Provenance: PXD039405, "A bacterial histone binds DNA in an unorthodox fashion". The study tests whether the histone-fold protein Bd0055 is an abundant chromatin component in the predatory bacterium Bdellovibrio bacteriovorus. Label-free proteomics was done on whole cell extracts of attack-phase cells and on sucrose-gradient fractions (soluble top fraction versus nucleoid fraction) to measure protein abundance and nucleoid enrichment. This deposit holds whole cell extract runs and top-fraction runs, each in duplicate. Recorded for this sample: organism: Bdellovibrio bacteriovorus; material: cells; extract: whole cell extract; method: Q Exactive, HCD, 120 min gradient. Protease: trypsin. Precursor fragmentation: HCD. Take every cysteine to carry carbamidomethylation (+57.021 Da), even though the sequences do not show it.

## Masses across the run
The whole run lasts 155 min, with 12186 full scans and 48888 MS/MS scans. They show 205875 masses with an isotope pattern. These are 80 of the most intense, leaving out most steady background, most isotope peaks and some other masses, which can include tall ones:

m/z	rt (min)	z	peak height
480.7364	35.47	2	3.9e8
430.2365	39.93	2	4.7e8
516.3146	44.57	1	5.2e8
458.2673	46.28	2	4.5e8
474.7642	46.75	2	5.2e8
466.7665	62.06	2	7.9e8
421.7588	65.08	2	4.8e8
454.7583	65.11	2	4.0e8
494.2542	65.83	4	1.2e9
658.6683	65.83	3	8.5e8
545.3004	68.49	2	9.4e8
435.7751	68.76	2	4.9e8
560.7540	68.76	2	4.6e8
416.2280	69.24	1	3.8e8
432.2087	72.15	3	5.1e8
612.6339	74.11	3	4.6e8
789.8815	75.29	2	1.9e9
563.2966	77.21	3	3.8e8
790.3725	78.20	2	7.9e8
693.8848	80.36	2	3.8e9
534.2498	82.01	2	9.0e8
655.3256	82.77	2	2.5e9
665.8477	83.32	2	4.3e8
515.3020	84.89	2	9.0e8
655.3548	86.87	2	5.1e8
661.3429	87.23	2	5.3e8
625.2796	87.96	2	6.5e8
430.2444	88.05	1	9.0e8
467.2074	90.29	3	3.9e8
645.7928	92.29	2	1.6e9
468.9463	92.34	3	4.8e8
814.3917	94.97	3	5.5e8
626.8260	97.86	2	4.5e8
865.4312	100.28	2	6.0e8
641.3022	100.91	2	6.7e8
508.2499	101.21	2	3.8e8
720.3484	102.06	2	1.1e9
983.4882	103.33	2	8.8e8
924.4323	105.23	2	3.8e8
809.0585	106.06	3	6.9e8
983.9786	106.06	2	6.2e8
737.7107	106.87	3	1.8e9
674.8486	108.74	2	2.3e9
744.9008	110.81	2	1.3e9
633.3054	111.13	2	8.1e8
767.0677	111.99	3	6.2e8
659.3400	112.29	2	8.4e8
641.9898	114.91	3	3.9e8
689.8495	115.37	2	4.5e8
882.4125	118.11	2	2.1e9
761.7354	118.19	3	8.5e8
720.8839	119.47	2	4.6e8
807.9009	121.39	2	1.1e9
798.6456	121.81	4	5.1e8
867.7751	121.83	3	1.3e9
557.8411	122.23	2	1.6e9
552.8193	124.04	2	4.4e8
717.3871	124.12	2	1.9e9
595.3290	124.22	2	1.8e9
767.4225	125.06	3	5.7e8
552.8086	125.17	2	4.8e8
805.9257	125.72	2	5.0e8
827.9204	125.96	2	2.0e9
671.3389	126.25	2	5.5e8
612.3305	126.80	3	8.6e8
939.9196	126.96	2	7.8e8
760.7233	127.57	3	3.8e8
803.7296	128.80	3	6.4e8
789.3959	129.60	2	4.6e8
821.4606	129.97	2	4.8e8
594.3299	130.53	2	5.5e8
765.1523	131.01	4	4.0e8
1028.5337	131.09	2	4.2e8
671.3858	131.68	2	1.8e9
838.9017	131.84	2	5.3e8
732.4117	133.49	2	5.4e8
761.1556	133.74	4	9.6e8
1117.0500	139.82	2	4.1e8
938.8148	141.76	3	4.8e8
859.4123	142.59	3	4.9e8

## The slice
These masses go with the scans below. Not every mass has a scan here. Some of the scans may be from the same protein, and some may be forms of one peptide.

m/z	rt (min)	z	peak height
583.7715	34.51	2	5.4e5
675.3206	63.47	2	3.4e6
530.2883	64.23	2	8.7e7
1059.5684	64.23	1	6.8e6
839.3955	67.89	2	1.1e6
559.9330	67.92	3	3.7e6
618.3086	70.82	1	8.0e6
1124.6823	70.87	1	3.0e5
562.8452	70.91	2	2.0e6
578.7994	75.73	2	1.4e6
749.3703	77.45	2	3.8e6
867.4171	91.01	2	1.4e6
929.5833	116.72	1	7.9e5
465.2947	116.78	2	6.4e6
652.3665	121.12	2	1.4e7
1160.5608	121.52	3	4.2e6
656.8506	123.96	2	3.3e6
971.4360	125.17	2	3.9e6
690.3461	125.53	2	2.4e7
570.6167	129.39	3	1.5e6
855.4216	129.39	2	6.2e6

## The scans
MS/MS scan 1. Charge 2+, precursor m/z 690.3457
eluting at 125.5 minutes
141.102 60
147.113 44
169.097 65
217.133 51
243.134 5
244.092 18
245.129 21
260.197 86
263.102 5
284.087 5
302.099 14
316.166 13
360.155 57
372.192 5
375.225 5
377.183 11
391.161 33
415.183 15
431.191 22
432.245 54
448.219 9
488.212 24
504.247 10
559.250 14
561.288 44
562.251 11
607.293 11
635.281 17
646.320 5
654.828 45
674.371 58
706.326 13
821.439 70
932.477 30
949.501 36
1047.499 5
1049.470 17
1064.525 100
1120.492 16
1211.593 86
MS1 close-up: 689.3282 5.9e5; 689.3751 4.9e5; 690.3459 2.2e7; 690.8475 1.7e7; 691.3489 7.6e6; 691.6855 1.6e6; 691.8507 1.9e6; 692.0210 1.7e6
Sequence: APFDQFLEGDIK
Reliability: 99%
Also possible: n/a
From: CcpA protein (ccpA, Q6MPF1)
Ions assigned:
  1064.525 y9
  1211.593 y10
  260.197 y2
  821.439 y7
  169.097 b2
  141.102 a2
  674.371 y6
  360.155 PFD internal
  432.245 y4
  217.133 PF-CO internal
  654.828 y11++
  147.113 y1
  561.288 y5
  949.501 y8
  391.161 FDQ internal
  932.477 y8-NH3
  488.212 PFDQ internal
  431.191 b4
  245.129 PF internal
  244.092 DQ internal
  635.281 PFDQF internal
  1120.492 b10
  415.183 LEGD internal
  302.099 EGD internal
  559.250 b5
  316.166 b3
  706.326 b6
  504.247 DQFL internal
  263.102 FD internal
  375.225 y3
  1047.499 y9-NH3
  284.087 EGD-H2O internal
  243.134 LE internal

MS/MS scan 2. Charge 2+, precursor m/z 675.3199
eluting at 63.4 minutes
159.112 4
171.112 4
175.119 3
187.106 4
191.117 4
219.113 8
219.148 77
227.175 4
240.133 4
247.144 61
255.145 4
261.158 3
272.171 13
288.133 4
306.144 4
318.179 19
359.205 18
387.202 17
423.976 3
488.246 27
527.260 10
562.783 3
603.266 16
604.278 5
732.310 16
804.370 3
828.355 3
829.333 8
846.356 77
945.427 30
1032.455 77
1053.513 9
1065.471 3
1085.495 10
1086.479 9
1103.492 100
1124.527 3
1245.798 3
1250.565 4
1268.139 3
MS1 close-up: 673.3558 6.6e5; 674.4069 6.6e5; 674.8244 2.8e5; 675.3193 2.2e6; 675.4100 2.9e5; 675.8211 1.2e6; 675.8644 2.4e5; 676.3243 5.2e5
Sequence: VFASVNEDESPR
Reliability: 99%
Also possible: n/a
From: Protein glutaminase domain-containing protein (Bd2842, Q6MJD7)
Ions assigned:
  1103.492 y10
  846.356 y7
  1032.455 y9
  219.148 a2
  247.144 b2
  945.427 y8
  488.246 y4
  318.179 b3
  359.205 y3
  387.202 b4-H2O
  603.266 y5
  732.310 y6
  272.171 y2
  1085.495 y10-H2O
  1086.479 y10-NH3
  219.113 FA internal
  829.333 y7-NH3
  1250.565 y11
  255.145 y2-NH3
  187.106 SV internal
  306.144 FAS internal
  288.133 FAS-H2O internal
  191.117 FA-CO internal
  159.112 SV-CO internal
  175.119 y1
  828.355 y7-H2O

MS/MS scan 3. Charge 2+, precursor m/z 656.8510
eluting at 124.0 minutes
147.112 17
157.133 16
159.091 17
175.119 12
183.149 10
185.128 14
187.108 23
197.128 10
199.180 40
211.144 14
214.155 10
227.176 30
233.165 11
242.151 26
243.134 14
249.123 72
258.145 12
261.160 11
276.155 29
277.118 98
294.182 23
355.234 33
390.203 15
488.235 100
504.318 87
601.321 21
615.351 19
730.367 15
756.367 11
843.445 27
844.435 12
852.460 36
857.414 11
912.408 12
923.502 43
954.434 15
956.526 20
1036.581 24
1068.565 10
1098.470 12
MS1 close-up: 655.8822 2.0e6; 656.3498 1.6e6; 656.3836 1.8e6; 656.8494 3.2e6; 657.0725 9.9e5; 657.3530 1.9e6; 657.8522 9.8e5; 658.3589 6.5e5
Sequence: FELAGYQPLFK
Reliability: 99%
Also possible: n/a
From: CcpA protein (ccpA, Q6MPF1)
Ions assigned:
  277.118 b2
  504.318 y4
  249.123 a2
  923.502 y8
  852.460 y7
  242.151 LAG internal
  1036.581 y9
  294.182 y2
  615.351 y5-NH3
  147.112 y1
  157.133 LA-CO internal
  390.203 b3
  211.144 PL internal
  243.134 EL internal
  185.128 LA internal
  233.165 LF-CO internal
  261.160 LF internal
  183.149 PL-CO internal

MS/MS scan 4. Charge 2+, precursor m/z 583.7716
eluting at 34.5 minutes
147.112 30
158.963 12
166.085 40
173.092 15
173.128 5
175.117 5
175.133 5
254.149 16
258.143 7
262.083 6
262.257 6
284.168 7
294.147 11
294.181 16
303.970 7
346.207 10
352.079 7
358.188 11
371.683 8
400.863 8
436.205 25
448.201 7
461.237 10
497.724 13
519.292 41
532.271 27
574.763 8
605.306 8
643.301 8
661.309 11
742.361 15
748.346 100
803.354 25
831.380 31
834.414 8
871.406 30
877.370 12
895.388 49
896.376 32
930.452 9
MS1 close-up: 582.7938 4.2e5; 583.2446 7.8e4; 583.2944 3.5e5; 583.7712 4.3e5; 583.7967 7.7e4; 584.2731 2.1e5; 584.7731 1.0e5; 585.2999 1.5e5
Sequence: ATVM(ox)SEADAQK
Reliability: 99%
Also possible: n/a
From: Protein glutaminase domain-containing protein (Bd2842, Q6MJD7)
Ions assigned:
  748.346 y7
  895.388 y8
  831.380 y8-CH4SO
  147.112 y1
  532.271 y5
  254.149 b3-H2O
  173.092 b2
  497.724 y9++
  877.370 y8-H2O
  661.309 y6
  346.207 y3
  461.237 y4
  930.452 y9-CH4SO
  643.301 y6-H2O
  574.763 parent-H2O++
  448.201 y8++
  258.143 y2-NH3

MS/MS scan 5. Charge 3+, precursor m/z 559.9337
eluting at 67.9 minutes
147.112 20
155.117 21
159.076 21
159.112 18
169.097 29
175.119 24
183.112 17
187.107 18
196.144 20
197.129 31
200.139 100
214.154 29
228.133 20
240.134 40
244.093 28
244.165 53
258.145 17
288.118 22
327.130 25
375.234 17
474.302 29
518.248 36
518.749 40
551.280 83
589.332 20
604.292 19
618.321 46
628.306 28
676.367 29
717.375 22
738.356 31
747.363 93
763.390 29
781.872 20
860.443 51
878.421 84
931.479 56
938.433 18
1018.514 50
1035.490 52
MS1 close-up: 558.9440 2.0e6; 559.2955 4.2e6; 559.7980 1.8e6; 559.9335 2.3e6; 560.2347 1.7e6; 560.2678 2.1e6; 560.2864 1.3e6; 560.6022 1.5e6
Sequence: NINETAPYFHDASAK
Reliability: 90%
Also possible: n/a
From: CcpA protein (ccpA, Q6MPF1)
Ions assigned:
  200.139 a2
  1035.490 y9
  518.749 y9++ iso1
  518.248 y9++
  628.306 y6
  147.112 y1
  228.133 b2
  604.292 y11++
  938.433 y8
Probable second peptide in the scan: QIDSSDVLSR, charge 2, m/z 560.29; its peaks: y1 175.119, y3 375.234, y4 474.302, y5 589.332, y6 676.367, y7 763.390, y8 878.421

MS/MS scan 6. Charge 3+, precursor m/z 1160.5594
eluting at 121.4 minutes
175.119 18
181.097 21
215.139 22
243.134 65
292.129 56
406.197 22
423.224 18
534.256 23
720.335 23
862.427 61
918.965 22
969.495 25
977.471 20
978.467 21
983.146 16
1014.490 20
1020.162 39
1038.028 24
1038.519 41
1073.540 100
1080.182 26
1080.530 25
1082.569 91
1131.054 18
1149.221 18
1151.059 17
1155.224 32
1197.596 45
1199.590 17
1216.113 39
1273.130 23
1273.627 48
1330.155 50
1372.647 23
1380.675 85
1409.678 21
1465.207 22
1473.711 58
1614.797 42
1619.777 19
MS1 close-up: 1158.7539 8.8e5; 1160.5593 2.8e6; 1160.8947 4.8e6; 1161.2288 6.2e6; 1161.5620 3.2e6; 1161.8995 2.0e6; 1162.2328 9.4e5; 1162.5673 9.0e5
Sequence: no peptide assigned

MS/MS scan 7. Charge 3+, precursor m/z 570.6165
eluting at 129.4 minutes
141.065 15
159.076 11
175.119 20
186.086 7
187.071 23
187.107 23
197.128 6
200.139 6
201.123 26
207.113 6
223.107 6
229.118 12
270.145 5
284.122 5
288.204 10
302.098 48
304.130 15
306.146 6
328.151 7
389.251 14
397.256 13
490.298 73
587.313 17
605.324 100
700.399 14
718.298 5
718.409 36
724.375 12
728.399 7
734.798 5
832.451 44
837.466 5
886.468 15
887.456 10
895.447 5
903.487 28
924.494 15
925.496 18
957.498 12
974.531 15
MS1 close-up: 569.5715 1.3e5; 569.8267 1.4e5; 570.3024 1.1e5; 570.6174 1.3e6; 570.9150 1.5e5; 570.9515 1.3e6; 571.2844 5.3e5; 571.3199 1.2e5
Sequence: ADDLSSFAANLDTTLR
Reliability: 99%
Also possible: n/a
From: Protein glutaminase domain-containing protein (Bd2842, Q6MJD7)
Ions assigned:
  605.324 y5
  490.298 y4
  302.098 b3
  832.451 y7
  718.409 y6
  903.487 y8
  201.123 LS internal
  187.071 b2
  175.119 y1
  587.313 y5-H2O
  886.468 y8-NH3
  974.531 y9
  389.251 y3
  700.399 y6-H2O
  957.498 y9-NH3
  229.118 DL internal
  159.076 a2
  288.204 y2
  186.086 AN internal
  306.146 SFA internal
  718.298 b7-H2O

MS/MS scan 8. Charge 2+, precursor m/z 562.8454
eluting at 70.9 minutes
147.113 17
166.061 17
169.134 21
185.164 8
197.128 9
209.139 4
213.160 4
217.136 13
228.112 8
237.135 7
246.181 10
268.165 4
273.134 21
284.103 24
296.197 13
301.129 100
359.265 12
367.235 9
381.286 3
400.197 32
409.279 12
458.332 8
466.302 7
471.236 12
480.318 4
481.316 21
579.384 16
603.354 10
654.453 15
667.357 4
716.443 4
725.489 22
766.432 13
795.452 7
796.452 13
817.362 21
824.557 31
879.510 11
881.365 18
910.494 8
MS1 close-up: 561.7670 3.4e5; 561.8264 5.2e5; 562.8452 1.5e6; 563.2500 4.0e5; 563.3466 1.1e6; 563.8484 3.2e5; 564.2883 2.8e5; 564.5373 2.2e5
Sequence: YHVAPVVLVK
Reliability: 99%
Also possible: n/a
From: Protein glutaminase domain-containing protein (Bd2842, Q6MJD7)
Ions assigned:
  301.129 b2
  400.197 b3
  824.557 y8
  725.489 y7
  169.134 PV-CO internal
  481.316 y9++
  273.134 a2
  147.113 y1
  654.453 y6
  766.432 b7
  296.197 PVV internal
  409.279 PVVL internal
  359.265 y3
  471.236 b4
  879.510 b8
  246.181 y2
  367.235 VAPV internal
  197.128 PV internal
  185.164 VL-CO internal
  458.332 y4
  237.135 HV internal
  209.139 HV-CO internal
  213.160 VL internal
  667.357 b6
  268.165 VAP internal

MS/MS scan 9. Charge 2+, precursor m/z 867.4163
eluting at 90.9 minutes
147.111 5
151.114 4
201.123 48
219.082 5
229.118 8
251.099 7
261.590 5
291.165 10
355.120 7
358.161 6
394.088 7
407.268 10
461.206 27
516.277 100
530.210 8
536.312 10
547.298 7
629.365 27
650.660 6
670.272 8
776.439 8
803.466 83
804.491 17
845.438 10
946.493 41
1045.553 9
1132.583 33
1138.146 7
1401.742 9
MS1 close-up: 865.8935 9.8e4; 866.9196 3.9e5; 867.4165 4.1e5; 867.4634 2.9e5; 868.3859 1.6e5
Sequence: unidentified

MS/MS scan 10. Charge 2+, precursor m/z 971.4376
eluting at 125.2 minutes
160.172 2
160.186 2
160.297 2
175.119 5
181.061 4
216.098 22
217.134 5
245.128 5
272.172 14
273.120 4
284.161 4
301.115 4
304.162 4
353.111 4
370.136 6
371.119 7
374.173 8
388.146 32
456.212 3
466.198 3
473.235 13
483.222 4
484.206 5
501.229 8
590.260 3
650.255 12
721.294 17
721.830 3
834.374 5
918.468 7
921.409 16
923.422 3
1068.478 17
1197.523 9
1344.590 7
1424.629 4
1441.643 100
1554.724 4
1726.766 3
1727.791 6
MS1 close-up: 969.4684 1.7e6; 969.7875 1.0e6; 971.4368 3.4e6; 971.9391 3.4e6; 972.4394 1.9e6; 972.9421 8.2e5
Sequence: SQGDIPFEFSIAGCEER
Reliability: 99%
Also possible: n/a
From: Protein glutaminase domain-containing protein (Bd2842, Q6MJD7)
Ions assigned:
  1441.643 y12
  388.146 b4
  216.098 b2
  1068.478 y9
  721.294 y6
  921.409 y8
  473.235 a5
  650.255 y5
  1197.523 y10
  374.173 PFE internal
  501.229 b5
  1344.590 y11
  371.119 b4-NH3
  370.136 b4-H2O
  834.374 y7
  217.134 PF-CO internal
  245.128 PF internal
  175.119 y1
  484.206 b5-NH3
  304.162 y2
  483.222 b5-H2O
  1554.724 y13
  301.115 QGD internal
  273.120 b3
  590.260 y10-H2O++
  1726.766 y15

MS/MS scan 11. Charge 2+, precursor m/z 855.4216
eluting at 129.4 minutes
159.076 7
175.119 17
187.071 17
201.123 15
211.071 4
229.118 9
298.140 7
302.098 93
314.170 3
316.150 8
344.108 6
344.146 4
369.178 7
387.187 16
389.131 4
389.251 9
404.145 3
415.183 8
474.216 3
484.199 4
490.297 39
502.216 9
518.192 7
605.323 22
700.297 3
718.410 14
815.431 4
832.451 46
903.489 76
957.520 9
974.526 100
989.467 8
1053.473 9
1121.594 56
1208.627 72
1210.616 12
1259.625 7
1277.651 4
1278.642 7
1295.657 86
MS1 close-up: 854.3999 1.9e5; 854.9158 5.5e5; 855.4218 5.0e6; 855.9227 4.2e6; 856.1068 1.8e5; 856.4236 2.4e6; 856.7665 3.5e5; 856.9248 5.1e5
The same neutral mass as scan 7, in a different charge state and at about the same time. The peaks in common include that scan's y1, y3, y4, y5, y6, y7, y8 and y9.
Sequence: ADDLSSFAANLDTTLR
Reliability: 99%
Also possible: n/a
From: Protein glutaminase domain-containing protein (Bd2842, Q6MJD7)
Ions assigned:
  974.526 y9
  302.098 b3
  1295.657 y12
  903.489 y8
  1208.627 y11
  1121.594 y10
  832.451 y7
  490.297 y4
  605.323 y5
  175.119 y1
  187.071 b2
  387.187 a4
  201.123 LS internal
  718.410 y6
  389.251 y3
  502.216 b5
  229.118 DL internal
  316.150 DLS internal
  415.183 b4
  1278.642 y12-NH3
  159.076 a2
  298.140 DLS-H2O internal
  484.199 b5-H2O
  1277.651 y12-H2O
  344.146 DDL internal
  815.431 y7-NH3
  474.216 a5

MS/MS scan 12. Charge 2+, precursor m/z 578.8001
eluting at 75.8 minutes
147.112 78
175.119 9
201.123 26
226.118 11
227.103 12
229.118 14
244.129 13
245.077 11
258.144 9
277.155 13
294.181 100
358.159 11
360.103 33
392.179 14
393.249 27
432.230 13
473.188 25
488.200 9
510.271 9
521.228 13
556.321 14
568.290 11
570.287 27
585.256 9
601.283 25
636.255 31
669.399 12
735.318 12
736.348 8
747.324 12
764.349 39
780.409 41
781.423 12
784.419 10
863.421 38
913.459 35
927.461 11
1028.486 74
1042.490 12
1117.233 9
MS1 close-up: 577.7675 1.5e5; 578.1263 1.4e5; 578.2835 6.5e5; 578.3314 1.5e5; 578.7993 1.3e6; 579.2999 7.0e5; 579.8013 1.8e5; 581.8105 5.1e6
Sequence: KDEDLYVFK
Reliability: 99%
Also possible: n/a
From: CcpA protein (ccpA, Q6MPF1)
Ions assigned:
  294.181 y2
  147.112 y1
  1028.486 y8
  764.349 b6
  863.421 b7
  913.459 y7
  360.103 DED internal
  393.249 y3
  570.287 parent-NH3++
  201.123 DL-CO internal
  473.188 DEDL internal
  601.283 b5
  229.118 DL internal
  392.179 DLY internal
  556.321 y4
  277.155 y2-NH3
  244.129 b2
  521.228 EDLY internal
  669.399 y5
  747.324 b6-NH3
  227.103 b2-NH3
  358.159 EDL internal
  245.077 DE internal
  226.118 b2-H2O
  784.419 y6
  488.200 b4
  736.348 a6

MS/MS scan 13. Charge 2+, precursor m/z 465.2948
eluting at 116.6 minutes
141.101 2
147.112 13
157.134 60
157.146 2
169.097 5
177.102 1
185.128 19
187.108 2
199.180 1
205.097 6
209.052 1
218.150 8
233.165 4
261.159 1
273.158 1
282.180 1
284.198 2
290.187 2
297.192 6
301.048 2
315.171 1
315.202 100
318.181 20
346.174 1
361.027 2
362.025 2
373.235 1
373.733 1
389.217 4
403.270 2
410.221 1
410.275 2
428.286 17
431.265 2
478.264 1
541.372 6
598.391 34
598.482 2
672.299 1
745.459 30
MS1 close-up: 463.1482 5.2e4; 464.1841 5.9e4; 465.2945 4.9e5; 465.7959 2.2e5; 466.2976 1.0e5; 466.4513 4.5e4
Sequence: ALFGIIPAK
Reliability: 99%
Also possible: n/a
From: CcpA protein (ccpA, Q6MPF1)
Ions assigned:
  315.202 y3
  157.134 a2
  598.391 y6
  745.459 y7
  318.181 LFG internal
  185.128 b2
  428.286 y4
  147.112 y1
  218.150 y2
  541.372 y5
  297.192 y3-H2O
  205.097 FG internal
  169.097 PA internal
  233.165 LF-CO internal
  389.217 b4
  141.101 PA-CO internal
  431.265 LFGI internal
  284.198 GII internal
  410.275 y4-H2O
  177.102 FG-CO internal
  282.180 IPA internal
  373.235 y7++
  261.159 LF internal

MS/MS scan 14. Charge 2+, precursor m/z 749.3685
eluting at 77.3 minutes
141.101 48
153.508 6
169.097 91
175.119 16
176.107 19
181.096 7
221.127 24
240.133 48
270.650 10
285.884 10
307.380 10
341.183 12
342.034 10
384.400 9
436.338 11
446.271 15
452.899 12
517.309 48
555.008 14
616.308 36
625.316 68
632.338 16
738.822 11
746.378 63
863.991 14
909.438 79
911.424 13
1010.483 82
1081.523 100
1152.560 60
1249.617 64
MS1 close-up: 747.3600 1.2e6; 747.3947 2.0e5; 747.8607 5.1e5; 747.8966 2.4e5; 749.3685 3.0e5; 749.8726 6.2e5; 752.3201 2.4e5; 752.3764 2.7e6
Sequence: FTPAATYNDAGTIR
Reliability: 99%
Also possible: n/a
From: Protein glutaminase domain-containing protein (Bd2842, Q6MJD7)
Ions assigned:
  1081.523 y10
  169.097 PA internal
  1010.483 y9
  909.438 y8
  625.316 y12++
  1249.617 y12
  746.378 y7
  1152.560 y11
  141.101 PA-CO internal
  240.133 PAA internal
  517.309 y5
  616.308 y12-H2O++
  221.127 a2
  175.119 y1
  632.338 y6
  446.271 y4
  341.183 TPAA internal

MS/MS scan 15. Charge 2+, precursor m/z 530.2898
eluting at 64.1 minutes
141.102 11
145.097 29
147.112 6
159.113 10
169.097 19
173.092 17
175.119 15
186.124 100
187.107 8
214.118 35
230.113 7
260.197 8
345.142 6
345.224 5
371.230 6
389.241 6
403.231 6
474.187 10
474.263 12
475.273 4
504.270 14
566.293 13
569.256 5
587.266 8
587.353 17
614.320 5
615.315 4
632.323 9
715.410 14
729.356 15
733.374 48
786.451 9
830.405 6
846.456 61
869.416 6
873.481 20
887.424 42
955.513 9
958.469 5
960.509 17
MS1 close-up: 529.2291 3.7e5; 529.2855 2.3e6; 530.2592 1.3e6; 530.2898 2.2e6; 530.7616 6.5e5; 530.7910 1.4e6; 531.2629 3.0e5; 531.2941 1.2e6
Sequence: VSSAQIELGR
Reliability: 90%
Also possible: n/a
From: CcpA protein (ccpA, Q6MPF1)
Ions assigned:
  873.481 y8
  169.097 b2-H2O
  587.353 y5
  960.509 y9
  175.119 y1
  715.410 y6
  474.263 y4
  159.113 a2
  786.451 y7
  187.107 b2
  345.224 y3

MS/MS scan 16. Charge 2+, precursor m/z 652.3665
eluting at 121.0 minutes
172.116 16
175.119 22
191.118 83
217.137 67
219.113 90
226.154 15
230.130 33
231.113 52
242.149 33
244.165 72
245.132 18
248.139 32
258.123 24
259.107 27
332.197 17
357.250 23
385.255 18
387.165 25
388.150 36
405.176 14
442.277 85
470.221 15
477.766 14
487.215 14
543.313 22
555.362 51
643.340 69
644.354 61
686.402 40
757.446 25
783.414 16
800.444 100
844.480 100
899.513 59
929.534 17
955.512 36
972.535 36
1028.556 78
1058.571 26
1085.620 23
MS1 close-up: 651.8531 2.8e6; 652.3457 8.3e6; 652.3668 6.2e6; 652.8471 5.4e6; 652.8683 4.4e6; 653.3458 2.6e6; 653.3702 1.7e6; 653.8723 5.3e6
Sequence: AFLQSLTGELPK
Reliability: 99%
Also possible: n/a
From: CcpA protein (ccpA, Q6MPF1)
Ions assigned:
  844.480 y8
  219.113 b2
  191.118 a2
  244.165 y2
  643.340 b6-NH3
  955.512 y9-NH3
  972.535 y9
  242.149 LQ internal
  757.446 y7
  357.250 y3
  1085.620 y10
  543.313 y5
  332.197 b3
  226.154 y2-H2O
  477.766 y9-H2O++
Probable second peptide in the scan: QFEVNMLGPLR, charge 2, m/z 652.35; its peaks: y1 175.119, y3 385.255, b3 405.176, y4 442.277, y5 555.362, y6 686.402, y7 800.444, y8 899.513, y9 1028.556

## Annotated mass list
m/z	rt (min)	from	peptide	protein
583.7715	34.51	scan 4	ATVM(ox)SEADAQK	Protein glutaminase domain-containing protein (Q6MJD7)
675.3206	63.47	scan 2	VFASVNEDESPR	Protein glutaminase domain-containing protein (Q6MJD7)
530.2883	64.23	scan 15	VSSAQIELGR	ccpA
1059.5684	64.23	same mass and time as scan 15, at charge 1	VSSAQIELGR	ccpA
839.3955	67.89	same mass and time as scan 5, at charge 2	NINETAPYFHDASAK	ccpA
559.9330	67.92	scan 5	NINETAPYFHDASAK	ccpA
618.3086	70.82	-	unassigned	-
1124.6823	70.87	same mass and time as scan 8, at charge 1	YHVAPVVLVK	Protein glutaminase domain-containing protein (Q6MJD7)
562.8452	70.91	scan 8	YHVAPVVLVK	Protein glutaminase domain-containing protein (Q6MJD7)
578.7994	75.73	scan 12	KDEDLYVFK	ccpA
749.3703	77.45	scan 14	FTPAATYNDAGTIR	Protein glutaminase domain-containing protein (Q6MJD7)
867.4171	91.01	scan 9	unassigned	-
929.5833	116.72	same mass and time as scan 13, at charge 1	ALFGIIPAK	ccpA
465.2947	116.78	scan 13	ALFGIIPAK	ccpA
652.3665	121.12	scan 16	AFLQSLTGELPK	ccpA
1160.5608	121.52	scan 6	unassigned	-
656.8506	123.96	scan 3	FELAGYQPLFK	ccpA
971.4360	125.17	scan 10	SQGDIPFEFSIAGCEER	Protein glutaminase domain-containing protein (Q6MJD7)
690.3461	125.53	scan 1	APFDQFLEGDIK	ccpA
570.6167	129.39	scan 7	ADDLSSFAANLDTTLR	Protein glutaminase domain-containing protein (Q6MJD7)
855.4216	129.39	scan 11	ADDLSSFAANLDTTLR	Protein glutaminase domain-containing protein (Q6MJD7)

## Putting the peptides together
- Scans 1, 3, 5, 12, 13, 15 and 16: 7 peptides of CcpA protein (ccpA, Q6MPF1). These scans cover residues 49-57, 64-73, 165-175, 205-216, 276-284, 290-304 and 332-343 of its 362 residues.
- Scans 2, 4, 7, 8, 10, 11 and 14: 6 peptides of Protein glutaminase domain-containing protein (Bd2842, Q6MJD7). These scans cover residues 30-45, 75-85, 92-108, 126-137, 154-163 and 204-217 of its 267 residues.